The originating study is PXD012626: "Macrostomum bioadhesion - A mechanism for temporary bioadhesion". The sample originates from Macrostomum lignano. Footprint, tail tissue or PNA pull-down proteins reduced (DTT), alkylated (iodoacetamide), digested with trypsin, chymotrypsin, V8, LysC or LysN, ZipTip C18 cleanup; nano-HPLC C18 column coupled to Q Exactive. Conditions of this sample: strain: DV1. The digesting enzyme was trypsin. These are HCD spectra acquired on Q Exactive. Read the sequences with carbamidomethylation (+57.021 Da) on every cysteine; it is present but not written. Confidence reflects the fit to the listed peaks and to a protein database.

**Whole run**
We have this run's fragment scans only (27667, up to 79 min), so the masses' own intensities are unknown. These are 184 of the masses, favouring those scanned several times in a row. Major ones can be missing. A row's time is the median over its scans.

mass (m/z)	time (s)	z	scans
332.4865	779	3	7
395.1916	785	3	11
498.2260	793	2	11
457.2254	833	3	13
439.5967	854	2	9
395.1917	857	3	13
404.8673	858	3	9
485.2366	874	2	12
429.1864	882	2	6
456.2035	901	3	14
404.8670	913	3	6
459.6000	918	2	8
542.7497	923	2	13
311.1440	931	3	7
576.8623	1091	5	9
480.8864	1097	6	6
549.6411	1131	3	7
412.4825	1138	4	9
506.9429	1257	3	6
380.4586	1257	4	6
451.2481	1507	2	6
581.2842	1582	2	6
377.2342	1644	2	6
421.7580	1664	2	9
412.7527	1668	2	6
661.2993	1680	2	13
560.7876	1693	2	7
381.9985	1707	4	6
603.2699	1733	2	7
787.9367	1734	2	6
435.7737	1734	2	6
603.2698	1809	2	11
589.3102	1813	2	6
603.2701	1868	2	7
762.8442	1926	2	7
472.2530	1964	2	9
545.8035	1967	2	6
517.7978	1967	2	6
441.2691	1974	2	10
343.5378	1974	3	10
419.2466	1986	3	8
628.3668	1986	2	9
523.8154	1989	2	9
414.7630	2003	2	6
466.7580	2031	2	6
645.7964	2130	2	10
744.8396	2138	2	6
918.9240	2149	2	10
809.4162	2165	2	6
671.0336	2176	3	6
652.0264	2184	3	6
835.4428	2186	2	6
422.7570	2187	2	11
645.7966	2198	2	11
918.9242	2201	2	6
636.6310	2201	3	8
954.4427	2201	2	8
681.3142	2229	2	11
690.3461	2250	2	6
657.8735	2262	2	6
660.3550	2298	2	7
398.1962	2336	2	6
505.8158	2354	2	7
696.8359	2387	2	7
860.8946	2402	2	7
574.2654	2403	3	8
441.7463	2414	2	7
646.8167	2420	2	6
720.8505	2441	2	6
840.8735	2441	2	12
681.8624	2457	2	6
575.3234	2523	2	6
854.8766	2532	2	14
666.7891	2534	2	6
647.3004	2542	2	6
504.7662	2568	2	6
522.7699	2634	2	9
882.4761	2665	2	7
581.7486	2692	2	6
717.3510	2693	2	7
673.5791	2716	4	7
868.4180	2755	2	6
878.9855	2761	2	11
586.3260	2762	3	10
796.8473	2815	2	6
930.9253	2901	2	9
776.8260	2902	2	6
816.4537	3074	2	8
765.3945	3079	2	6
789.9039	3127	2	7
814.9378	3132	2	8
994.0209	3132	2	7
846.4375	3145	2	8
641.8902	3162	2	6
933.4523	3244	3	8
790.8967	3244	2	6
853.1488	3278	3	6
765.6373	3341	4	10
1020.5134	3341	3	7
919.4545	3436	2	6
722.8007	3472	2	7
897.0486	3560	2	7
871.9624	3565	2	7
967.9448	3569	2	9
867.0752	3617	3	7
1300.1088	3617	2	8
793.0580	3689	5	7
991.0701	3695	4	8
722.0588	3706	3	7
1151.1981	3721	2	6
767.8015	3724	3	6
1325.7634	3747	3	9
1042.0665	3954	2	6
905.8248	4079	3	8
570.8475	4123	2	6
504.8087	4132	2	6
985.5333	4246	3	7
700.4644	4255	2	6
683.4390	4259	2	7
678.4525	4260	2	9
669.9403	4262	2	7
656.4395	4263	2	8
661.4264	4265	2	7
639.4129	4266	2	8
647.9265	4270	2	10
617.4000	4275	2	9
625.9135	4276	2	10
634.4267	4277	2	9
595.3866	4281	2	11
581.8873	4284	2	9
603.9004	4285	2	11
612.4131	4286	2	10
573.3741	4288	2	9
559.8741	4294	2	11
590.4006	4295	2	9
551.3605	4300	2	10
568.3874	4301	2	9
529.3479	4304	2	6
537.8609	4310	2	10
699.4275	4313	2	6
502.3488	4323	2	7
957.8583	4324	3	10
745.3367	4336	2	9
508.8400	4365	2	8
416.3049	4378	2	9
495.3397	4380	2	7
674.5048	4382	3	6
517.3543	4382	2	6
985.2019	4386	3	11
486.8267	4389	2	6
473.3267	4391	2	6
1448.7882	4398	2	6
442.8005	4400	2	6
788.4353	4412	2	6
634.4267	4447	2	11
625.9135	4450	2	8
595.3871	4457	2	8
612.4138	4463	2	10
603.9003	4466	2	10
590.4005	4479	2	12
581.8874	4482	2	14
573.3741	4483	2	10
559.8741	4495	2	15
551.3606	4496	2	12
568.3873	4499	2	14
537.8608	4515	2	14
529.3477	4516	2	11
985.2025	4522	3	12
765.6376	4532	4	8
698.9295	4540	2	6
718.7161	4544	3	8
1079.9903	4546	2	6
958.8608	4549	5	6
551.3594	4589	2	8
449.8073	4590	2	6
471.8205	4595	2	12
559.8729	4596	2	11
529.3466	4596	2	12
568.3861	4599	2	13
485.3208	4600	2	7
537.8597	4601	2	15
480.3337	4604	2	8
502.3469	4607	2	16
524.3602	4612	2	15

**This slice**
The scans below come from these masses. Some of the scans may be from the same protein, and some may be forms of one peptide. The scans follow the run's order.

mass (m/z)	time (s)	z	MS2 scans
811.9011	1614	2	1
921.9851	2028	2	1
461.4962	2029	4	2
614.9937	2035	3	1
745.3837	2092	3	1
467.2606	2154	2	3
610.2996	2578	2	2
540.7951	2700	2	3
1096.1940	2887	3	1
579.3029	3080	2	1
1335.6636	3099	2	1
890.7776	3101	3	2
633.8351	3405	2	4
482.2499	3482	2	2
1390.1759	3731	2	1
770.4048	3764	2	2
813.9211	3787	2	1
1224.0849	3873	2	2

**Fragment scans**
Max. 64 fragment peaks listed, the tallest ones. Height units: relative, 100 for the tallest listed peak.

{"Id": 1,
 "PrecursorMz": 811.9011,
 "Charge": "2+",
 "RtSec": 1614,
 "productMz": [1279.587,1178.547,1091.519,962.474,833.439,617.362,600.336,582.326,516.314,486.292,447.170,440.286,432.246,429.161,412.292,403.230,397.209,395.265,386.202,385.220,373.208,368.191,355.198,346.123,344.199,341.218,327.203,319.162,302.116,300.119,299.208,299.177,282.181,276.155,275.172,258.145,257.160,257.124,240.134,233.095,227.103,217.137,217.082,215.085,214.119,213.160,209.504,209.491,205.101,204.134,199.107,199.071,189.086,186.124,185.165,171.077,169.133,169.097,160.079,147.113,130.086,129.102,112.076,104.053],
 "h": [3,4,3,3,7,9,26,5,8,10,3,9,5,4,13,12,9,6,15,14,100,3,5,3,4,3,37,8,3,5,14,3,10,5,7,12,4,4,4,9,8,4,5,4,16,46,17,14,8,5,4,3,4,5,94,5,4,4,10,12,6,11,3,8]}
Proposed sequence: VIMTSEESETIQQK, probability 0.99
Fragment ions:
m/z 104.053: immonium M
m/z 129.102: y1-H2O
m/z 130.086: y1-NH3
m/z 147.113: y1
m/z 185.165: a2
m/z 213.160: b2
m/z 257.160: y2-H2O
m/z 258.145: y2-NH3
m/z 275.172: y2
m/z 344.199: b3
m/z 346.123: internal SEE
m/z 385.220: y3-H2O
m/z 386.202: y3-NH3
m/z 403.230: y3
m/z 447.170: internal TSEE
m/z 516.314: y4
m/z 600.336: y5-NH3
m/z 617.362: y5
m/z 833.439: y7
m/z 962.474: y8
m/z 1091.519: y9
m/z 1178.547: y10
m/z 1279.587: y11

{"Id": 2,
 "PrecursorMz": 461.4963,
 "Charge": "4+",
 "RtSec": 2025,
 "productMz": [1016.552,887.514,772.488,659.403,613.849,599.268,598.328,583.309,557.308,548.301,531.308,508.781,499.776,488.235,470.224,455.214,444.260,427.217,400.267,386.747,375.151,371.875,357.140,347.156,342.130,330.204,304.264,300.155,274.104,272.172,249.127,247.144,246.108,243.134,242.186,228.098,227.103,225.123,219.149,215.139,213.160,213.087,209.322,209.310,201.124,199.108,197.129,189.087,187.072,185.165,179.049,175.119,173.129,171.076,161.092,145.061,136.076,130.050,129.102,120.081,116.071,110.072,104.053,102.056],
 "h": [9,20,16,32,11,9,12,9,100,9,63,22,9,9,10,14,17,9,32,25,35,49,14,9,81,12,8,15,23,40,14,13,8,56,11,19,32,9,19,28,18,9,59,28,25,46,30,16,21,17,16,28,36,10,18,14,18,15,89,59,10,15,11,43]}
Proposed sequence: TSGEIELPEDLKMKPR, probability 0.99
Fragment ions:
m/z 102.056: immonium E
m/z 104.053: immonium M
m/z 145.061: internal SG
m/z 161.092: a2
m/z 171.076: b2-H2O
m/z 175.119: y1
m/z 187.072: internal GE
m/z 189.087: b2
m/z 199.108: internal PE-CO
m/z 215.139: internal EI-CO
m/z 225.123: internal EI-H2O
m/z 227.103: internal PE
m/z 228.098: b3-H2O
m/z 242.186: internal LK
m/z 243.134: internal EI
m/z 246.108: b3
m/z 272.172: y2
m/z 274.104: internal SGE
m/z 300.155: internal GEI
m/z 330.204: y5(2+)
m/z 342.130: internal PED
m/z 347.156: a4
m/z 357.140: b4-H2O
m/z 371.875: y9(3+)
m/z 375.151: b4
m/z 386.747: y6(2+)
m/z 400.267: y3
m/z 444.260: y7(2+)
m/z 455.214: internal LPED
m/z 470.224: b5-H2O
m/z 488.235: b5
m/z 499.776: y8-H2O(2+)
m/z 508.781: y8(2+)
m/z 531.308: y4
m/z 548.301: y9-H2O(2+)
m/z 557.308: y9(2+)
m/z 583.309: internal PEDLK
m/z 599.268: b6-H2O
m/z 613.849: y10(2+)
m/z 659.403: y5
m/z 772.488: y6
m/z 887.514: y7
m/z 1016.552: y8

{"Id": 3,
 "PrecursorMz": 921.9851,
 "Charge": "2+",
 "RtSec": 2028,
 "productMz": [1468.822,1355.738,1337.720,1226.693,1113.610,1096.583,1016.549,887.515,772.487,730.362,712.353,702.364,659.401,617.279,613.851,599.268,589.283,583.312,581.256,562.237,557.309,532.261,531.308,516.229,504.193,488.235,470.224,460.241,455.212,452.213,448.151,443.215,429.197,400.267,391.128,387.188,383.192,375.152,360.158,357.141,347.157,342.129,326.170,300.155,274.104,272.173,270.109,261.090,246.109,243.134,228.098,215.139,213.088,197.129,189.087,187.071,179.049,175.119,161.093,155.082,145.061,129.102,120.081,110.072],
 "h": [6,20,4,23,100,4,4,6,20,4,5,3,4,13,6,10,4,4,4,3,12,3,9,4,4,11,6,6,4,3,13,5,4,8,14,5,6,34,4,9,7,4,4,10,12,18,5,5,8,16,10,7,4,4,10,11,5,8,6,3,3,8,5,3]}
The same neutral mass as scan 2, at another charge and at about the same time. Shared peaks include scan 2's y3, y4, y5, y6, y7, y8, y9(2+) and y10(2+).
Proposed sequence: TSGEIELPEDLKMKPR, probability 0.99
Fragment ions:
m/z 145.061: internal SG
m/z 161.093: a2
m/z 175.119: y1
m/z 187.071: internal GE
m/z 189.087: b2
m/z 215.139: internal EI-CO
m/z 228.098: b3-H2O
m/z 243.134: internal EI
m/z 246.109: b3
m/z 272.173: y2
m/z 274.104: internal SGE
m/z 300.155: internal GEI
m/z 342.129: internal PED
m/z 347.157: a4
m/z 357.141: b4-H2O
m/z 375.152: b4
m/z 387.188: internal SGEI
m/z 400.267: y3
m/z 429.197: internal GEIE
m/z 455.212: internal LPED
m/z 460.241: a5
m/z 470.224: b5-H2O
m/z 488.235: b5
m/z 531.308: y4
m/z 557.309: y9(2+)
m/z 583.312: internal PEDLK
m/z 589.283: a6
m/z 599.268: b6-H2O
m/z 613.851: y10(2+)
m/z 617.279: b6
m/z 659.401: y5
m/z 702.364: a7
m/z 712.353: b7-H2O
m/z 730.362: b7
m/z 772.487: y6
m/z 887.515: y7
m/z 1016.549: y8
m/z 1096.583: y9-NH3
m/z 1113.610: y9
m/z 1226.693: y10
m/z 1337.720: y11-H2O
m/z 1355.738: y11
m/z 1468.822: y12

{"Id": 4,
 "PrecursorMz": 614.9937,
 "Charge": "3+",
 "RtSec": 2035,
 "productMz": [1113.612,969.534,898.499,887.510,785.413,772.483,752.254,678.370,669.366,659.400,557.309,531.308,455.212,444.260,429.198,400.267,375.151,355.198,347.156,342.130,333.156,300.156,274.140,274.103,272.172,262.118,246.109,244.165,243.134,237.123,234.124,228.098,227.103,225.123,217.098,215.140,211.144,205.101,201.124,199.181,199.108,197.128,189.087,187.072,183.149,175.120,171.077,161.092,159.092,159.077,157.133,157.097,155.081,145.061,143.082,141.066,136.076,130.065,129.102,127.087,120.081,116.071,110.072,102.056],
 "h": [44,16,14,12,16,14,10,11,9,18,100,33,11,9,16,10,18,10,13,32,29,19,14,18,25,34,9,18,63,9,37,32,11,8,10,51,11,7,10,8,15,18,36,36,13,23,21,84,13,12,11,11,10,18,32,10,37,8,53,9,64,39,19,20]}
Same neutral mass as scan 2, in a different charge state and at about the same time. Recurring here: scan 2's y2, y3, y4, y5, y6, y7, y7(2+) and y9(2+).
Proposed sequence: TSGEIELPEDLKMKPR, probability 0.99
Fragment ions:
m/z 102.056: immonium E
m/z 161.092: a2
m/z 171.077: b2-H2O
m/z 175.120: y1
m/z 189.087: b2
m/z 228.098: b3-H2O
m/z 246.109: b3
m/z 272.172: y2
m/z 274.103: internal SGE
m/z 300.156: internal GEI
m/z 342.130: internal PED
m/z 347.156: a4
m/z 375.151: b4
m/z 400.267: y3
m/z 429.198: internal GEIE
m/z 444.260: y7(2+)
m/z 455.212: internal LPED
m/z 531.308: y4
m/z 557.309: y9(2+)
m/z 659.400: y5
m/z 669.366: y11-H2O(2+)
m/z 678.370: y11(2+)
m/z 772.483: y6
m/z 887.510: y7
m/z 1113.612: y9
Apparently also in the isolation window: NFAIGQDIQPK/2 at m/z 615.83, with y2 244.165, b2 262.118, b3 333.156, y7 785.413, y8 898.499, y9 969.534

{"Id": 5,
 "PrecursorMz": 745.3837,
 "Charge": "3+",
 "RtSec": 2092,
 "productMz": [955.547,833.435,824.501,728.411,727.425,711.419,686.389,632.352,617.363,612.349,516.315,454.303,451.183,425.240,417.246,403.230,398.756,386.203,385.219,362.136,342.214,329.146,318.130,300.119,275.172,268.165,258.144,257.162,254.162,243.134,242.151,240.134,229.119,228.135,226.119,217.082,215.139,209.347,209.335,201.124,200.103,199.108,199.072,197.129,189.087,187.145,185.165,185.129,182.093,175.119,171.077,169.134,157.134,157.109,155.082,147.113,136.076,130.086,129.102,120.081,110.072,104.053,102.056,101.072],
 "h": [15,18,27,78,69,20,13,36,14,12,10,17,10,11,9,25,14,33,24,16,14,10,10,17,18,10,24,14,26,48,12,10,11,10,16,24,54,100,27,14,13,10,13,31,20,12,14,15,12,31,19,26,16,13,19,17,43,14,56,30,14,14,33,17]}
Relative to scan 1, this peptide measures about 611.34 Da heavier. The peaks in common include scan 1's y1, y2, y3, y4, y5 and y7. Moved by the same mass: that scan's b2 to 824.501 (b7 here), b3 to 955.547 (b8 here).
Proposed sequence: LEVNRVIMTSEESETIQQK, probability 0.99
Fragment ions:
m/z 101.072: immonium Q
m/z 102.056: immonium E
m/z 104.053: immonium M
m/z 129.102: y1-H2O
m/z 130.086: y1-NH3
m/z 147.113: y1
m/z 215.139: a2
m/z 243.134: b2
m/z 257.162: y2-H2O
m/z 258.144: y2-NH3
m/z 275.172: y2
m/z 300.119: internal TSE-H2O
m/z 318.130: internal TSE
m/z 385.219: y3-H2O
m/z 386.203: y3-NH3
m/z 403.230: y3
m/z 516.315: y4
m/z 612.349: b5
m/z 617.363: y5
m/z 711.419: b6
m/z 824.501: b7
m/z 833.435: y7
m/z 955.547: b8

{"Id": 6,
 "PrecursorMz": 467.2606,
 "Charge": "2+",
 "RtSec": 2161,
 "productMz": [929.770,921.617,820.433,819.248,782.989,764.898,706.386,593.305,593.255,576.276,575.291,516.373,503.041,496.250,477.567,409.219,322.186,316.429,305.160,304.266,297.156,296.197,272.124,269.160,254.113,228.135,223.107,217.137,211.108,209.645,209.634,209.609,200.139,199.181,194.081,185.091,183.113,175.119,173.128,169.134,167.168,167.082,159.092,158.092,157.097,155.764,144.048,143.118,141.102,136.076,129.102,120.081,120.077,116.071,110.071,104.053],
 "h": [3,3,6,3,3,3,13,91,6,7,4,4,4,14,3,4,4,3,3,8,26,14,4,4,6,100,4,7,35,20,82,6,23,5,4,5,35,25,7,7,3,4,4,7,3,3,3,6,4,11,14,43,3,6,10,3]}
Proposed sequence: LNLPSSFR, probability 0.99
Fragment ions:
m/z 120.081: immonium F
m/z 157.097: internal PS-CO
m/z 158.092: y1-NH3
m/z 167.082: internal PS-H2O
m/z 175.119: y1
m/z 185.091: internal PS
m/z 200.139: a2
m/z 211.108: b2-NH3
m/z 228.135: b2
m/z 254.113: internal PSS-H2O
m/z 272.124: internal PSS
m/z 297.156: y5(2+)
m/z 305.160: y2-NH3
m/z 322.186: y2
m/z 409.219: y3
m/z 496.250: y4
m/z 575.291: y5-H2O
m/z 576.276: y5-NH3
m/z 593.305: y5
m/z 706.386: y6
m/z 820.433: y7

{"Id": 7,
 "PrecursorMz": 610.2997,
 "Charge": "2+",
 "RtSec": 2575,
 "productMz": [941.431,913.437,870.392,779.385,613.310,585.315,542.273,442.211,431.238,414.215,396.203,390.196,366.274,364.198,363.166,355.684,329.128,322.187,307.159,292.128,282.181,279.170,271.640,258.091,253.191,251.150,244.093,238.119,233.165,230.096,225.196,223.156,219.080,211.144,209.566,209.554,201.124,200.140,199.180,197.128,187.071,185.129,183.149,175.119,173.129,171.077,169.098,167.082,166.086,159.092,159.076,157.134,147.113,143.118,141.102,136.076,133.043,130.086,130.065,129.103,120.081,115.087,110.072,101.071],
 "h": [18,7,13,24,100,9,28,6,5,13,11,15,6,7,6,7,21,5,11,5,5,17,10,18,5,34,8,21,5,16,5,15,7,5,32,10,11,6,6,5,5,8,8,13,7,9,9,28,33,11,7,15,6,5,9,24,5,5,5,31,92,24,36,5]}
Proposed sequence: HLYQAPCALF, probability 0.99
Fragment ions:
m/z 101.071: immonium Q
m/z 110.072: immonium H
m/z 120.081: immonium F
m/z 133.043: immonium C(cam)
m/z 136.076: immonium Y
m/z 141.102: internal AP-CO
m/z 157.134: internal AL-CO
m/z 166.086: y1
m/z 169.098: internal AP
m/z 185.129: internal AL
m/z 223.156: a2
m/z 230.096: internal PC-CO
m/z 251.150: b2
m/z 258.091: internal PC
m/z 279.170: y2
m/z 292.128: internal YQ
m/z 307.159: b5(2+)
m/z 329.128: internal APC
m/z 355.684: b6(2+)
m/z 363.166: internal YQA
m/z 396.203: b3-H2O
m/z 414.215: b3
m/z 442.211: internal PCAL
m/z 542.273: b4
m/z 585.315: a5
m/z 613.310: b5
m/z 870.392: b7
m/z 913.437: a8
m/z 941.431: b8

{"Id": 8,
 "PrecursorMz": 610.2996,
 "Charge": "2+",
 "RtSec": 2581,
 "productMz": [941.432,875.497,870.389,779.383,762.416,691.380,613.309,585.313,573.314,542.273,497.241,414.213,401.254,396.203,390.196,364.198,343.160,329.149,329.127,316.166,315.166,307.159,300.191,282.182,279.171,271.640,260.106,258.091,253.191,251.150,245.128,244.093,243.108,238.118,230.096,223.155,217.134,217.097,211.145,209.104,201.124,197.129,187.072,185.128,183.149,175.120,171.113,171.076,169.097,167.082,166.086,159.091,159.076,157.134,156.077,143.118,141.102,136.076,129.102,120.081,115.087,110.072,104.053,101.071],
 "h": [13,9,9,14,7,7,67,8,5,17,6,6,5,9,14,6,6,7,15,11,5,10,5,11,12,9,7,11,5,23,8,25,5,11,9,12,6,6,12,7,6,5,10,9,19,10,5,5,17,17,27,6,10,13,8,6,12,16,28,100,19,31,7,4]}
The same precursor as scan 7 and at about the same time. Recurring here: scan 7's b3, b4, b5, b5(2+), b7, b8, y1 and y2.
Proposed sequence: HLYQAPCALF, probability 0.99
Fragment ions:
m/z 101.071: immonium Q
m/z 110.072: immonium H
m/z 120.081: immonium F
m/z 136.076: immonium Y
m/z 141.102: internal AP-CO
m/z 157.134: internal AL-CO
m/z 166.086: y1
m/z 169.097: internal AP
m/z 185.128: internal AL
m/z 223.155: a2
m/z 230.096: internal PC-CO
m/z 251.150: b2
m/z 258.091: internal PC
m/z 279.171: y2
m/z 307.159: b5(2+)
m/z 329.127: internal APC
m/z 396.203: b3-H2O
m/z 414.213: b3
m/z 542.273: b4
m/z 585.313: a5
m/z 613.309: b5
m/z 870.389: b7
m/z 941.432: b8

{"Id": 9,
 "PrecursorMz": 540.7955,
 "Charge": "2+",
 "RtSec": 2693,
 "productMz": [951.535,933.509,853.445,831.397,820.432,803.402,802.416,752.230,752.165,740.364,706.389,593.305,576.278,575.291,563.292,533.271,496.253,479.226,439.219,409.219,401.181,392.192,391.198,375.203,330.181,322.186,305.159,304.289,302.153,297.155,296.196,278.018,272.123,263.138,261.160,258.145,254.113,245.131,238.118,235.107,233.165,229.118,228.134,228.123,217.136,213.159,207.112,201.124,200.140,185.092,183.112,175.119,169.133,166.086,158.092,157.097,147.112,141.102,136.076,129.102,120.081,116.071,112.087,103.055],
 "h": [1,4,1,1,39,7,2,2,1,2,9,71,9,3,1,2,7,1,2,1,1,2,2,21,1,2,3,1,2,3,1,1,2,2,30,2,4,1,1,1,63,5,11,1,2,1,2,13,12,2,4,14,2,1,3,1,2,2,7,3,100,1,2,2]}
Relative to scan 6, the neutral mass is about 147.07 Da heavier. Shared peaks include that scan's y1, y2, y3, y4, y5, y5(2+), y6 and y7. Shifted by that mass: scan 6's b2 to 375.203 (b3 here).
Proposed sequence: FLNLPSSFR, probability 0.99
Fragment ions:
m/z 112.087: immonium R-NH3
m/z 120.081: immonium F
m/z 157.097: internal PS-CO
m/z 158.092: y1-NH3
m/z 175.119: y1
m/z 185.092: internal PS
m/z 200.140: internal LN-CO
m/z 207.112: internal SF-CO
m/z 228.134: internal LN
m/z 233.165: a2
m/z 235.107: internal SF
m/z 254.113: internal PSS-H2O
m/z 261.160: b2
m/z 272.123: internal PSS
m/z 297.155: y5(2+)
m/z 305.159: y2-NH3
m/z 322.186: y2
m/z 375.203: b3
m/z 392.192: y3-NH3
m/z 409.219: y3
m/z 479.226: y4-NH3
m/z 496.253: y4
m/z 575.291: y5-H2O
m/z 576.278: y5-NH3
m/z 593.305: y5
m/z 706.389: y6
m/z 802.416: y7-H2O
m/z 803.402: y7-NH3
m/z 820.432: y7
m/z 933.509: y8

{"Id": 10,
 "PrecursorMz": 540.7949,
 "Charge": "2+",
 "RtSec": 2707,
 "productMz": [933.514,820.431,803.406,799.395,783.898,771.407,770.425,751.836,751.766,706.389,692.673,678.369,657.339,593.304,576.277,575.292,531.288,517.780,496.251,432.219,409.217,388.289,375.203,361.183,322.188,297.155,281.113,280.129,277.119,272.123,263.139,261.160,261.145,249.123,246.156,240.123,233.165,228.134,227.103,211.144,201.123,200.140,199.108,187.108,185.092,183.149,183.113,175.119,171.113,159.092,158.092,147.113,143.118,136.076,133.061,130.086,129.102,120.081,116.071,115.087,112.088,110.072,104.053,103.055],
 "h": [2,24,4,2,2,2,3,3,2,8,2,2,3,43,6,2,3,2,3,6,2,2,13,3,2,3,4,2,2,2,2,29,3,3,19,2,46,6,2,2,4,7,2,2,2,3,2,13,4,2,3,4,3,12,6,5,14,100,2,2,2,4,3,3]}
Same precursor as scan 9 and at about the same time. Shared peaks include scan 9's y2, y3, y4, y5, y5(2+), y6, y7 and y8.
Proposed sequence: FLNLPSSFR, probability 0.99
Fragment ions:
m/z 112.088: immonium R-NH3
m/z 120.081: immonium F
m/z 158.092: y1-NH3
m/z 175.119: y1
m/z 183.149: internal LP-CO
m/z 185.092: internal PS
m/z 200.140: internal LN-CO
m/z 211.144: internal LP
m/z 228.134: internal LN
m/z 233.165: a2
m/z 261.160: b2
m/z 272.123: internal PSS
m/z 297.155: y5(2+)
m/z 322.188: y2
m/z 375.203: b3
m/z 409.217: y3
m/z 496.251: y4
m/z 575.292: y5-H2O
m/z 576.277: y5-NH3
m/z 593.304: y5
m/z 706.389: y6
m/z 803.406: y7-NH3
m/z 820.431: y7
m/z 933.514: y8

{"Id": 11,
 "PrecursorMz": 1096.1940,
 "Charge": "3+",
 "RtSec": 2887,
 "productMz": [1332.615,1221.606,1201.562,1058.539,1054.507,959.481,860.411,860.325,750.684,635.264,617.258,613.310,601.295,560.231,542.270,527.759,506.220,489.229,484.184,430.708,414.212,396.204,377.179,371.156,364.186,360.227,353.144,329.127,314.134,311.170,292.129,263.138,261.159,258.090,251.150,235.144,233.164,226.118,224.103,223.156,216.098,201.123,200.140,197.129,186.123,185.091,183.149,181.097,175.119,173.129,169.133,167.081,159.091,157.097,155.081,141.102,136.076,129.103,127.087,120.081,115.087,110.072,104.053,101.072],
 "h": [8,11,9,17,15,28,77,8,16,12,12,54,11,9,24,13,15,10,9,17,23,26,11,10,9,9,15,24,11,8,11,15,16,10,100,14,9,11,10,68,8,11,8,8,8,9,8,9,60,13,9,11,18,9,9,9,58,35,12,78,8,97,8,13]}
Relative to scan 7, the neutral mass is about 2066.98 Da heavier. The peaks in common include that scan's b2, b3, b4 and b5.
Proposed sequence: HLYQAPCALFMGPSEYTVYVVPKEESDR, probability 0.99
Fragment ions:
m/z 101.072: immonium Q
m/z 104.053: immonium M
m/z 110.072: immonium H
m/z 120.081: immonium F
m/z 127.087: internal GP-CO
m/z 136.076: immonium Y
m/z 155.081: internal GP
m/z 157.097: internal PS-CO
m/z 167.081: internal PS-H2O
m/z 169.133: internal VP-CO
m/z 173.129: internal TV-CO
m/z 175.119: y1
m/z 185.091: internal PS
m/z 197.129: internal VP
m/z 201.123: internal TV
m/z 223.156: a2
m/z 233.164: internal LF-CO
m/z 235.144: internal VY-CO
m/z 251.150: b2
m/z 258.090: internal PC
m/z 261.159: internal LF
m/z 263.138: internal VY
m/z 292.129: internal YQ
m/z 314.134: internal PSE
m/z 329.127: internal APC
m/z 364.186: internal YTV
m/z 371.156: internal GPSE
m/z 377.179: y3
m/z 396.204: b3-H2O
m/z 414.212: b3
m/z 430.708: y7(2+)
m/z 506.220: y4
m/z 527.759: b9(2+)
m/z 542.270: b4
m/z 601.295: b10(2+)
m/z 613.310: b5
m/z 617.258: y5-H2O
m/z 635.264: y5
m/z 860.411: y7
m/z 959.481: y8
m/z 1054.507: b9
m/z 1058.539: y9
m/z 1221.606: y10
m/z 1332.615: b11

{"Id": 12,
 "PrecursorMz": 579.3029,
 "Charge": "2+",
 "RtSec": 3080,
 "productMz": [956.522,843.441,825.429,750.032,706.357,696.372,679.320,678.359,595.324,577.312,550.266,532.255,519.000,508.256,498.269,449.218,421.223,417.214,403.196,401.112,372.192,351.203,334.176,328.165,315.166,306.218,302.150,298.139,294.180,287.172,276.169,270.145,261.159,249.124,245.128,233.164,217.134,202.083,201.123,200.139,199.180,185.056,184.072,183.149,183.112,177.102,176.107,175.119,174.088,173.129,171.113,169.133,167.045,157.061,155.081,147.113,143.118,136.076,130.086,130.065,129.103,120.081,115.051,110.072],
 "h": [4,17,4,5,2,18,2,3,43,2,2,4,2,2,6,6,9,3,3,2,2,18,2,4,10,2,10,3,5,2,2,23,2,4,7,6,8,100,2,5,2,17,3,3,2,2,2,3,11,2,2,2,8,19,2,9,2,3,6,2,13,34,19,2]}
Proposed sequence: SNIFTPFGFK, probability 0.99
Fragment ions:
m/z 120.081: immonium F
m/z 129.103: y1-H2O
m/z 130.086: y1-NH3
m/z 147.113: y1
m/z 174.088: a2
m/z 184.072: b2-H2O
m/z 185.056: b2-NH3
m/z 202.083: b2
m/z 217.134: internal PF-CO
m/z 233.164: internal IF-CO
m/z 245.128: internal PF
m/z 249.124: internal FT
m/z 261.159: internal IF
m/z 276.169: y2-H2O
m/z 287.172: a3
m/z 294.180: y2
m/z 298.139: b3-NH3
m/z 302.150: internal PFG
m/z 315.166: b3
m/z 334.176: y3-NH3
m/z 351.203: y3
m/z 403.196: internal TPFG
m/z 449.218: internal PFGF
m/z 498.269: y4
m/z 595.324: y5
m/z 678.359: y6-H2O
m/z 696.372: y6
m/z 825.429: y7-H2O
m/z 843.441: y7
m/z 956.522: y8

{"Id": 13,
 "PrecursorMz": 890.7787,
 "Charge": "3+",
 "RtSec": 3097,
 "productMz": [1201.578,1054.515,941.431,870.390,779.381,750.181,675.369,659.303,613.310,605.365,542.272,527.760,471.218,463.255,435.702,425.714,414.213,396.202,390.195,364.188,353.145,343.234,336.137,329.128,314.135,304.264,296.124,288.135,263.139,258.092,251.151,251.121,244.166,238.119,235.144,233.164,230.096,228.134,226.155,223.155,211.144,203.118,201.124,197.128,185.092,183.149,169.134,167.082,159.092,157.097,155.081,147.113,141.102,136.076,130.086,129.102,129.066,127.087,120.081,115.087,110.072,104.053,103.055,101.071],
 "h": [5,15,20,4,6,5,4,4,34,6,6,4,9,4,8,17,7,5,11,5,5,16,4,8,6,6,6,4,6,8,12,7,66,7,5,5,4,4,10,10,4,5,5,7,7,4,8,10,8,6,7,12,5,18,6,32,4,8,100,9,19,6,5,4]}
Against scan 11, the neutral mass is about 616.25 Da lighter. Shared peaks include that scan's b2, b3, b4, b5, b9 and b9(2+). Shifted by that mass: scan 11's y7 to 244.166 (y2 here), y8 to 343.234 (y3 here), y10 to 605.365 (y5 here).
Proposed sequence: HLYQAPCALFMGPSEYTVYVVPK, probability 0.99
Fragment ions:
m/z 101.071: immonium Q
m/z 104.053: immonium M
m/z 110.072: immonium H
m/z 120.081: immonium F
m/z 127.087: internal GP-CO
m/z 129.102: y1-H2O
m/z 130.086: y1-NH3
m/z 136.076: immonium Y
m/z 147.113: y1
m/z 155.081: internal GP
m/z 157.097: internal PS-CO
m/z 167.082: internal PS-H2O
m/z 169.134: internal VP-CO
m/z 185.092: internal PS
m/z 197.128: internal VP
m/z 201.124: internal TV
m/z 223.155: a2
m/z 226.155: y2-H2O
m/z 230.096: internal PC-CO
m/z 235.144: internal VY-CO
m/z 244.166: y2
m/z 251.151: b2
m/z 258.092: internal PC
m/z 263.139: internal VY
m/z 296.124: internal PSE-H2O
m/z 314.135: internal PSE
m/z 329.128: internal APC
m/z 336.137: internal FMG
m/z 343.234: y3
m/z 364.188: internal YTV
m/z 396.202: b3-H2O
m/z 414.213: b3
m/z 435.702: b7(2+)
m/z 463.255: internal TVYV
m/z 471.218: b8(2+)
m/z 527.760: b9(2+)
m/z 542.272: b4
m/z 605.365: y5
m/z 613.310: b5
m/z 870.390: b7
m/z 941.431: b8
m/z 1054.515: b9
m/z 1201.578: b10

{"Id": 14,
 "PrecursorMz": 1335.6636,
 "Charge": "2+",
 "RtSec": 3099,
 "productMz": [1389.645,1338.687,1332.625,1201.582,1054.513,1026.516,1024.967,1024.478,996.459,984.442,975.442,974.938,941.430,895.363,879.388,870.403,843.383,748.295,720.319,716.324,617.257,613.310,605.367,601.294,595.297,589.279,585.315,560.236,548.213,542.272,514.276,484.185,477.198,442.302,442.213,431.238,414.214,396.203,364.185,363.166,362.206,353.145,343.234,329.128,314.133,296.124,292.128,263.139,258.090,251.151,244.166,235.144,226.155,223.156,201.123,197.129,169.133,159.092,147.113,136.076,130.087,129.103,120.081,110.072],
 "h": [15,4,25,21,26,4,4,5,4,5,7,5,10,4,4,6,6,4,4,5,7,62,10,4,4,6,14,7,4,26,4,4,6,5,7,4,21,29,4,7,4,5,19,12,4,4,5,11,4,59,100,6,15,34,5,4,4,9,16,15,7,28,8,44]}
Same neutral mass as scan 13, at another charge and at about the same time. Shared peaks include scan 13's b5, b8, b9, b10, y1, y2, y3 and y5.
Proposed sequence: HLYQAPCALFMGPSEYTVYVVPK, probability 0.99
Fragment ions:
m/z 110.072: immonium H
m/z 120.081: immonium F
m/z 129.103: y1-H2O
m/z 130.087: y1-NH3
m/z 136.076: immonium Y
m/z 147.113: y1
m/z 169.133: internal VP-CO
m/z 197.129: internal VP
m/z 201.123: internal TV
m/z 223.156: a2
m/z 226.155: y2-H2O
m/z 235.144: internal VY-CO
m/z 244.166: y2
m/z 251.151: b2
m/z 258.090: internal PC
m/z 263.139: internal VY
m/z 292.128: internal YQ
m/z 296.124: internal PSE-H2O
m/z 314.133: internal PSE
m/z 329.128: internal APC
m/z 343.234: y3
m/z 362.206: internal VYV
m/z 363.166: internal YQA
m/z 364.185: internal YTV
m/z 396.203: b3-H2O
m/z 414.214: b3
m/z 442.213: internal PCAL
m/z 442.302: y4
m/z 477.198: internal PSEY
m/z 514.276: a4
m/z 542.272: b4
m/z 585.315: a5
m/z 589.279: internal PCALF
m/z 595.297: b5-H2O
m/z 605.367: y5
m/z 613.310: b5
m/z 720.319: internal PCALFM
m/z 843.383: b15-NH3(2+)
m/z 941.430: b8
m/z 974.938: b17-H2O(2+)
m/z 975.442: b17-H2O(2+) M+1
m/z 1024.478: b18-H2O(2+)
m/z 1024.967: b18-NH3(2+)
m/z 1026.516: a9
m/z 1054.513: b9
m/z 1201.582: b10
m/z 1332.625: b11
m/z 1338.687: y12
m/z 1389.645: b12

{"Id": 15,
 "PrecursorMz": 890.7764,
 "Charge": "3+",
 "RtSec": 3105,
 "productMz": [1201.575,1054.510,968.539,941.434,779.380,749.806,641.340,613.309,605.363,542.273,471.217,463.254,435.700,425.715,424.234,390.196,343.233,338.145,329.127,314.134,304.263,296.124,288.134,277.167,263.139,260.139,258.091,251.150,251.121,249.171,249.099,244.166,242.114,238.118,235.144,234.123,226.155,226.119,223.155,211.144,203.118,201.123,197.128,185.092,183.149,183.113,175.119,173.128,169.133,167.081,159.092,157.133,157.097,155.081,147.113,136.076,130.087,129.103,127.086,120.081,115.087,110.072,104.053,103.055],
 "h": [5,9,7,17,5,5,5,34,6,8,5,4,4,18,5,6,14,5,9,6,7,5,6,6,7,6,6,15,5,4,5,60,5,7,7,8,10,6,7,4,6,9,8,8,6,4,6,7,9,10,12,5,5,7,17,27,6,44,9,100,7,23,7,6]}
Same neutral mass as scan 14, in a different charge state and at about the same time. Recurring here: scan 14's b5, b8, b9, b10, y1, y2, y3 and y5.
Proposed sequence: HLYQAPCALFMGPSEYTVYVVPK, probability 0.99
Fragment ions:
m/z 104.053: immonium M
m/z 110.072: immonium H
m/z 120.081: immonium F
m/z 127.086: internal GP-CO
m/z 129.103: y1-H2O
m/z 130.087: y1-NH3
m/z 136.076: immonium Y
m/z 147.113: y1
m/z 155.081: internal GP
m/z 157.097: internal PS-CO
m/z 167.081: internal PS-H2O
m/z 169.133: internal VP-CO
m/z 173.128: internal TV-CO
m/z 183.113: internal TV-H2O
m/z 185.092: internal PS
m/z 197.128: internal VP
m/z 201.123: internal TV
m/z 223.155: a2
m/z 226.155: y2-H2O
m/z 235.144: internal VY-CO
m/z 242.114: internal GPS
m/z 244.166: y2
m/z 251.150: b2
m/z 258.091: internal PC
m/z 263.139: internal VY
m/z 296.124: internal PSE-H2O
m/z 314.134: internal PSE
m/z 329.127: internal APC
m/z 343.233: y3
m/z 435.700: b7(2+)
m/z 463.254: internal TVYV
m/z 471.217: b8(2+)
m/z 542.273: b4
m/z 605.363: y5
m/z 613.309: b5
m/z 641.340: y11(2+)
m/z 941.434: b8
m/z 968.539: y8
m/z 1054.510: b9
m/z 1201.575: b10

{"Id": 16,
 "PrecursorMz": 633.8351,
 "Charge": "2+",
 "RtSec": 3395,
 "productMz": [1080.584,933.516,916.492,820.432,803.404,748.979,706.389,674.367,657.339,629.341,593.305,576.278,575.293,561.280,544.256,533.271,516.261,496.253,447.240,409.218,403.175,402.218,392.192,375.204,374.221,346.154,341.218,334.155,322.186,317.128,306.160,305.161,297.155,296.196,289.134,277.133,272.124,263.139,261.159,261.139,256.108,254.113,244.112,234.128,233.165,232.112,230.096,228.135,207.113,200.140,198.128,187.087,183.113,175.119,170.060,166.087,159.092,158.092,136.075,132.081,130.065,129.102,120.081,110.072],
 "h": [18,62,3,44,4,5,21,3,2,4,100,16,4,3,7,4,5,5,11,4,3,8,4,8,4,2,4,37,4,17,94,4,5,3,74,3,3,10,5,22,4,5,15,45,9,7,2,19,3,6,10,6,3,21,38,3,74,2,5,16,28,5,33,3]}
Relative to scan 9, this peptide measures about 186.08 Da heavier. Shared peaks include scan 9's y2, y3, y4, y5, y5(2+), y6, y7 and y8. Moved by the same mass: that scan's b2 to 447.240 (b3 here), b3 to 561.280 (b4 here).
Proposed sequence: WFLNLPSSFR, probability 0.99
Fragment ions:
m/z 120.081: immonium F
m/z 158.092: y1-NH3
m/z 159.092: immonium W
m/z 175.119: y1
m/z 200.140: internal LN-CO
m/z 228.135: internal LN
m/z 233.165: internal FL-CO
m/z 254.113: internal PSS-H2O
m/z 261.159: internal FL
m/z 272.124: internal PSS
m/z 297.155: y5(2+)
m/z 305.161: y2-NH3
m/z 306.160: a2
m/z 322.186: y2
m/z 334.155: b2
m/z 341.218: internal LNL
m/z 375.204: internal FLN
m/z 392.192: y3-NH3
m/z 409.218: y3
m/z 447.240: b3
m/z 496.253: y4
m/z 544.256: b4-NH3
m/z 561.280: b4
m/z 575.293: y5-H2O
m/z 576.278: y5-NH3
m/z 593.305: y5
m/z 657.339: b5-NH3
m/z 674.367: b5
m/z 706.389: y6
m/z 803.404: y7-NH3
m/z 820.432: y7
m/z 916.492: y8-NH3
m/z 933.516: y8
m/z 1080.584: y9

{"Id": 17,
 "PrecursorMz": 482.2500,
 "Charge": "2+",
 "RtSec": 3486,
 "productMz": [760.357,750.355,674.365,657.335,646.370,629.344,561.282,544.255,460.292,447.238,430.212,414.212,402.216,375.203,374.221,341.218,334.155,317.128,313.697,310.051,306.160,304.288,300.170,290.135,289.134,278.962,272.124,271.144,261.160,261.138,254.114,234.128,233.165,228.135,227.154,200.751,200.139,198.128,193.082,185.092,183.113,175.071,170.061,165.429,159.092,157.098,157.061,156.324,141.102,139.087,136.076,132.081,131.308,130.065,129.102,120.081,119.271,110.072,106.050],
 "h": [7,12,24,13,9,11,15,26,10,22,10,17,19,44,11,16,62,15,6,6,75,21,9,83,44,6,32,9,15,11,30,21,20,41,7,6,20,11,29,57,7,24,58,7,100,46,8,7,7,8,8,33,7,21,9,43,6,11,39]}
Against scan 16, this peptide measures about 303.17 Da lighter. The peaks in common include that scan's b2, b3, b4 and b5. Shifted by that mass: scan 16's y3 to 106.050 (y1 here), y4 to 193.082 (y2 here), y5 to 290.135 (y3 here).
Proposed sequence: WFLNLPSS, probability 0.99
Fragment ions:
m/z 106.050: y1
m/z 120.081: immonium F
m/z 157.098: internal PS-CO
m/z 159.092: immonium W
m/z 175.071: y2-H2O
m/z 185.092: internal PS
m/z 193.082: y2
m/z 200.139: internal LN-CO
m/z 228.135: internal LN
m/z 233.165: internal FL-CO
m/z 261.160: internal FL
m/z 272.124: y3-H2O
m/z 290.135: y3
m/z 306.160: a2
m/z 334.155: b2
m/z 341.218: internal LNL
m/z 375.203: internal FLN
m/z 447.238: b3
m/z 544.255: b4-NH3
m/z 561.282: b4
m/z 646.370: a5
m/z 657.335: b5-NH3
m/z 674.365: b5

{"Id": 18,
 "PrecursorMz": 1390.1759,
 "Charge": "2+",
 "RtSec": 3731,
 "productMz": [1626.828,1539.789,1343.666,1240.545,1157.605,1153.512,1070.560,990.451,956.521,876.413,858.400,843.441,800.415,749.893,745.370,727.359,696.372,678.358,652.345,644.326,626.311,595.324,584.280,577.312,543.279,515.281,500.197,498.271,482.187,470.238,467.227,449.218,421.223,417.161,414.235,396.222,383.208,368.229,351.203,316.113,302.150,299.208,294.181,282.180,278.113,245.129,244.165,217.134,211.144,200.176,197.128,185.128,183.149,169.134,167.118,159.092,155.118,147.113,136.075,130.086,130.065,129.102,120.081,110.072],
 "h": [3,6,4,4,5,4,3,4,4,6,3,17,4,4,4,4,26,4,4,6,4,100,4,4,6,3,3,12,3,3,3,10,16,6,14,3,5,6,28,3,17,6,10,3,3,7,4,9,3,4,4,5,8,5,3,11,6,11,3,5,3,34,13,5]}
Compared with scan 12, this peptide measures about 1621.75 Da heavier. Shared peaks include that scan's y1, y2, y3, y4, y5, y6, y7 and y8.
Proposed sequence: KVADETTMNYSPVWSNIFTPFGFK, probability 0.99
Fragment ions:
m/z 120.081: immonium F
m/z 129.102: y1-H2O
m/z 130.086: y1-NH3
m/z 136.075: immonium Y
m/z 147.113: y1
m/z 159.092: immonium W
m/z 169.134: internal PV-CO
m/z 197.128: internal PV
m/z 200.176: a2
m/z 211.144: b2-NH3
m/z 217.134: internal PF-CO
m/z 245.129: internal PF
m/z 278.113: internal NY
m/z 282.180: b3-NH3
m/z 294.181: y2
m/z 299.208: b3
m/z 302.150: internal PFG
m/z 316.113: internal ADE
m/z 351.203: y3
m/z 383.208: internal PVW
m/z 396.222: b4-H2O
m/z 414.235: b4
m/z 417.161: internal ADET
m/z 449.218: internal PFGF
m/z 470.238: internal SPVW
m/z 498.271: y4
m/z 515.281: a5
m/z 543.279: b5
m/z 584.280: internal PVWSN
m/z 595.324: y5
m/z 626.311: b6-H2O
m/z 644.326: b6
m/z 678.358: y6-H2O
m/z 696.372: y6
m/z 727.359: b7-H2O
m/z 745.370: b7
m/z 843.441: y7
m/z 858.400: b8-H2O
m/z 876.413: b8
m/z 956.521: y8
m/z 990.451: b9
m/z 1070.560: y9
m/z 1153.512: b10
m/z 1157.605: y10
m/z 1240.545: b11
m/z 1343.666: y11
m/z 1539.789: y13
m/z 1626.828: y14

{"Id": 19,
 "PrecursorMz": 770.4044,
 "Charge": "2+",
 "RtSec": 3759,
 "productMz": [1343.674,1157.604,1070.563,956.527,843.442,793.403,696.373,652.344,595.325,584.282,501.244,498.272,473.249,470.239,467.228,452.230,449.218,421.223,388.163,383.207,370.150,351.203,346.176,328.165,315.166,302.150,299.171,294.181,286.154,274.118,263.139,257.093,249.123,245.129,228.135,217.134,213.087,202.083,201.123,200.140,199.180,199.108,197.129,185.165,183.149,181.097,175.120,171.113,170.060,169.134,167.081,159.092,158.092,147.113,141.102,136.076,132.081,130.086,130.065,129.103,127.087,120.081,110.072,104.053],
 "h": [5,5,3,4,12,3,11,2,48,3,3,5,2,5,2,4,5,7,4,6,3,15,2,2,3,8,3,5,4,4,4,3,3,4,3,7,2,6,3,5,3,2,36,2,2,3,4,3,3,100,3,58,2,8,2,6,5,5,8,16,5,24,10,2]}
Compared with scan 12, the neutral mass is about 382.20 Da heavier. Recurring here: that scan's y1, y2, y3, y4, y5, y6, y7 and y8. Shifted by that mass: scan 12's b2 to 584.282 (b5 here).
Proposed sequence: PVWSNIFTPFGFK, probability 0.99
Fragment ions:
m/z 120.081: immonium F
m/z 129.103: y1-H2O
m/z 130.086: y1-NH3
m/z 147.113: y1
m/z 159.092: immonium W
m/z 169.134: a2
m/z 171.113: internal TP-CO
m/z 181.097: internal TP-H2O
m/z 197.129: b2
m/z 199.108: internal TP
m/z 200.140: internal NI-CO
m/z 202.083: internal SN
m/z 217.134: internal PF-CO
m/z 228.135: internal NI
m/z 245.129: internal PF
m/z 249.123: internal FT
m/z 274.118: internal WS
m/z 286.154: internal VW
m/z 294.181: y2
m/z 302.150: internal PFG
m/z 315.166: internal SNI
m/z 328.165: internal FTP-H2O
m/z 346.176: internal FTP
m/z 351.203: y3
m/z 370.150: internal WSN-H2O
m/z 383.207: b3
m/z 388.163: internal WSN
m/z 449.218: internal PFGF
m/z 452.230: b4-H2O
m/z 470.239: b4
m/z 498.272: y4
m/z 501.244: internal WSNI
m/z 584.282: b5
m/z 595.325: y5
m/z 696.373: y6
m/z 843.442: y7
m/z 956.527: y8
m/z 1070.563: y9
m/z 1157.604: y10
m/z 1343.674: y11

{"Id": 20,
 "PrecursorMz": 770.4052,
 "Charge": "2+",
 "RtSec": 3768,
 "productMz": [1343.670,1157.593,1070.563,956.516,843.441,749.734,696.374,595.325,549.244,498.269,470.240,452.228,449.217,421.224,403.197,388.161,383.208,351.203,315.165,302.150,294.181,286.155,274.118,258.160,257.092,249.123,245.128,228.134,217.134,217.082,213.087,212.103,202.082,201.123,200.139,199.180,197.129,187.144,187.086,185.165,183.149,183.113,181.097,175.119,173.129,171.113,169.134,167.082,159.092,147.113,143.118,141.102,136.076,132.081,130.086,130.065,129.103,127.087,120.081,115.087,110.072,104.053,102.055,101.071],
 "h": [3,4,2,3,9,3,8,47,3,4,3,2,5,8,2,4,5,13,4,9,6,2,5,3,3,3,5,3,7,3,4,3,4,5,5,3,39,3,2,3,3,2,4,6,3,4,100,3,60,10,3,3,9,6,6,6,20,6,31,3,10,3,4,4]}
The same precursor as scan 19 and at about the same time. The peaks in common include scan 19's y4, y5, y6, y7, y8, y9, y10 and y11.
Proposed sequence: PVWSNIFTPFGFK, probability 0.99
Fragment ions:
m/z 120.081: immonium F
m/z 129.103: y1-H2O
m/z 130.086: y1-NH3
m/z 147.113: y1
m/z 159.092: immonium W
m/z 169.134: a2
m/z 197.129: b2
m/z 200.139: internal NI-CO
m/z 202.082: internal SN
m/z 217.134: internal PF-CO
m/z 228.134: internal NI
m/z 245.128: internal PF
m/z 249.123: internal FT
m/z 258.160: internal VW-CO
m/z 274.118: internal WS
m/z 286.155: internal VW
m/z 294.181: y2
m/z 302.150: internal PFG
m/z 315.165: internal SNI
m/z 351.203: y3
m/z 383.208: b3
m/z 388.161: internal WSN
m/z 403.197: internal TPFG
m/z 449.217: internal PFGF
m/z 452.228: b4-H2O
m/z 470.240: b4
m/z 498.269: y4
m/z 595.325: y5
m/z 696.374: y6
m/z 843.441: y7
m/z 956.516: y8
m/z 1070.563: y9
m/z 1157.593: y10
m/z 1343.670: y11

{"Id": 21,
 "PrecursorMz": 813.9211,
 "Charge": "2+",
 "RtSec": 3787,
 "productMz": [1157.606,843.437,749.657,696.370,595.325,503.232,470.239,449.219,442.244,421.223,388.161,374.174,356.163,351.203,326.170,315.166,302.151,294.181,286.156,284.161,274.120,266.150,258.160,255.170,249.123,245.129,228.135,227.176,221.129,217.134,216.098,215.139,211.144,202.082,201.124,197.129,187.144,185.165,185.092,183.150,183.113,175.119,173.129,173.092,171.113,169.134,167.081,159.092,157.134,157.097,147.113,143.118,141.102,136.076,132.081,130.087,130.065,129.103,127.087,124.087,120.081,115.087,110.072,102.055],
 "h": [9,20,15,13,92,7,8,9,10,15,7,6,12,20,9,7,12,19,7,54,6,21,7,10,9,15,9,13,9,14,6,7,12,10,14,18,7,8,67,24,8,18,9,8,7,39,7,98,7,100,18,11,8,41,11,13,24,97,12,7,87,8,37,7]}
Compared with scan 20, the neutral mass is about 87.03 Da heavier. Recurring here: that scan's y1, y2, y3, y5, y6, y7 and y10. Shifted by that mass: that scan's b2 to 284.161 (b3 here), b3 to 470.239 (b4 here).
Proposed sequence: SPVWSNIFTPFGFK, probability 0.99
Fragment ions:
m/z 120.081: immonium F
m/z 129.103: y1-H2O
m/z 130.087: y1-NH3
m/z 147.113: y1
m/z 157.097: a2
m/z 159.092: immonium W
m/z 167.081: b2-H2O
m/z 169.134: internal PV-CO
m/z 185.092: b2
m/z 197.129: internal PV
m/z 202.082: internal SN
m/z 217.134: internal PF-CO
m/z 221.129: internal FT-CO
m/z 228.135: internal NI
m/z 245.129: internal PF
m/z 249.123: internal FT
m/z 258.160: internal VW-CO
m/z 266.150: b3-H2O
m/z 274.120: internal WS
m/z 284.161: b3
m/z 286.156: internal VW
m/z 294.181: y2
m/z 302.151: internal PFG
m/z 315.166: internal SNI
m/z 351.203: y3
m/z 388.161: internal WSN
m/z 442.244: a4
m/z 449.219: internal PFGF
m/z 470.239: b4
m/z 595.325: y5
m/z 696.370: y6
m/z 843.437: y7
m/z 1157.606: y10

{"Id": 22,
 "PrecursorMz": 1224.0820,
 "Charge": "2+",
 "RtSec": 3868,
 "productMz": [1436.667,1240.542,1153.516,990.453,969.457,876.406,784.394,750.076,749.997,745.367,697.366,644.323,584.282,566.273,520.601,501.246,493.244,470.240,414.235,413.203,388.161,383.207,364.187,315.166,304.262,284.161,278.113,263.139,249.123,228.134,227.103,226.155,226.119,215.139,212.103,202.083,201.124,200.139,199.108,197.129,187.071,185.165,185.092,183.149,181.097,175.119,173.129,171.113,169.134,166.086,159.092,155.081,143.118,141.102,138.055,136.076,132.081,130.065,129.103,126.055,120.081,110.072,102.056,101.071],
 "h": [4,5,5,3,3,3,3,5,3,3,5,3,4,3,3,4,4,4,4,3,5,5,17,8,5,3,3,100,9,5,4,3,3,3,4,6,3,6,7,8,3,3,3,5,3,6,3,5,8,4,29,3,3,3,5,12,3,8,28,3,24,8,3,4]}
Relative to scan 18, this peptide measures about 332.19 Da lighter. Shared peaks include scan 18's b4, b6, b7, b8, b9, b10 and b11. Shifted by that mass: scan 18's y4 to 166.086 (y1 here), y5 to 263.139 (y2 here), y6 to 364.187 (y3 here).
Proposed sequence: KVADETTMNYSPVWSNIFTPF, probability 0.99
Fragment ions:
m/z 102.056: immonium E
m/z 120.081: immonium F
m/z 136.076: immonium Y
m/z 143.118: internal VA-CO
m/z 159.092: immonium W
m/z 166.086: y1
m/z 169.134: internal PV-CO
m/z 171.113: internal VA
m/z 181.097: internal TP-H2O
m/z 185.092: internal SP
m/z 187.071: internal AD
m/z 197.129: internal PV
m/z 199.108: internal TP
m/z 200.139: internal NI-CO
m/z 202.083: internal SN
m/z 228.134: internal NI
m/z 249.123: internal FT
m/z 263.139: y2
m/z 278.113: internal NY
m/z 284.161: internal SPV
m/z 315.166: internal SNI
m/z 364.187: y3
m/z 383.207: internal PVW
m/z 388.161: internal WSN
m/z 414.235: b4
m/z 470.240: internal SPVW
m/z 493.244: y4-H2O
m/z 501.246: internal WSNI
m/z 584.282: internal PVWSN
m/z 644.323: b6
m/z 697.366: internal PVWSNI
m/z 745.367: b7
m/z 876.406: b8
m/z 990.453: b9
m/z 1153.516: b10
m/z 1240.542: b11
m/z 1436.667: b13

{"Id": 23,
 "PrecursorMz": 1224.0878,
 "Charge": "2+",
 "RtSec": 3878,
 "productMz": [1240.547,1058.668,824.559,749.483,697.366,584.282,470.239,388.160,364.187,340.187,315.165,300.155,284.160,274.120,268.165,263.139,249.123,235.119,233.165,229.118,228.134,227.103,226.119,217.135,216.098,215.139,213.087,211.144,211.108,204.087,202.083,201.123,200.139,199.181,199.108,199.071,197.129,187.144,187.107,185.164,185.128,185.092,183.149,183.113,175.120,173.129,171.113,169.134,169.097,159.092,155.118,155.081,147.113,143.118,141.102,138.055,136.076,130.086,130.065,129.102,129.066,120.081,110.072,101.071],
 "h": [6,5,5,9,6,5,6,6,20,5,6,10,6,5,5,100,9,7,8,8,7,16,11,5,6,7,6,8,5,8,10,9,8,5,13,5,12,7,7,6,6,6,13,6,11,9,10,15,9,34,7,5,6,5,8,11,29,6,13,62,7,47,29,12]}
The same precursor as scan 22 and at about the same time. Recurring here: that scan's b11, y2 and y3.
Proposed sequence: KVADETTMNYSPVWSNIFTPF, probability 0.60; else other, probability 0.40
Fragment ions:
m/z 120.081: immonium F
m/z 136.076: immonium Y
m/z 159.092: immonium W
m/z 211.144: b2-NH3
m/z 263.139: y2
m/z 284.160: internal SPV
m/z 315.165: internal SNI
m/z 364.187: y3
m/z 388.160: internal WSN
m/z 470.239: internal SPVW
m/z 584.282: internal PVWSN
m/z 697.366: internal PVWSNI
m/z 1240.547: b11

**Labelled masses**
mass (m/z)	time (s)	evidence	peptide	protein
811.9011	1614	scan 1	VIMTSEESETIQQK	VWFD domain-containing protein (A0A1I8JE62)
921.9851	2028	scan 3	TSGEIELPEDLKMKPR	VWFD domain-containing protein (A0A1I8JE62)
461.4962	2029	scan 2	TSGEIELPEDLKMKPR	VWFD domain-containing protein (A0A1I8JE62)
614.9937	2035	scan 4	TSGEIELPEDLKMKPR	VWFD domain-containing protein (A0A1I8JE62)
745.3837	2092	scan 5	LEVNRVIMTSEESETIQQK	VWFD domain-containing protein (A0A1I8JE62)
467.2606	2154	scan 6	LNLPSSFR	VWFD domain-containing protein (A0A1I8JE62)
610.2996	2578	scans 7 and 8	HLYQAPCALF	VWFD domain-containing protein (A0A1I8JE62)
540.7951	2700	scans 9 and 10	FLNLPSSFR	VWFD domain-containing protein (A0A1I8JE62)
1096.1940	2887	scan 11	HLYQAPCALFMGPSEYTVYVVPKEESDR	VWFD domain-containing protein (A0A1I8JE62)
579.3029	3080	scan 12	SNIFTPFGFK	VWFD domain-containing protein (A0A1I8JE62)
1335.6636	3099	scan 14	HLYQAPCALFMGPSEYTVYVVPK	VWFD domain-containing protein (A0A1I8JE62)
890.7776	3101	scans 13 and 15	HLYQAPCALFMGPSEYTVYVVPK	VWFD domain-containing protein (A0A1I8JE62)
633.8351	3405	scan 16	WFLNLPSSFR	VWFD domain-containing protein (A0A1I8JE62)
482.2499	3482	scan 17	WFLNLPSS	VWFD domain-containing protein (A0A1I8JE62)
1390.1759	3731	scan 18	KVADETTMNYSPVWSNIFTPFGFK	VWFD domain-containing protein (A0A1I8JE62)
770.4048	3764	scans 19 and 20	PVWSNIFTPFGFK	VWFD domain-containing protein (A0A1I8JE62)
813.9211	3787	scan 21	SPVWSNIFTPFGFK	VWFD domain-containing protein (A0A1I8JE62)
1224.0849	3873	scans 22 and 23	KVADETTMNYSPVWSNIFTPF	VWFD domain-containing protein (A0A1I8JE62)

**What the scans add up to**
- Scans 1, 2, 3, 4, 5, 6, 7, 8, 9, 10, 11, 12, 13, 14, 15, 16, 17, 18, 19, 20, 21 and 22: 15 peptides of VWFD domain-containing protein (A0A1I8JE62). These scans cover residues 1061-1084, 1096-1123, 1150-1168, 1192-1201 and 1209-1224 of its 2081 residues. Scan 23 may belong here too.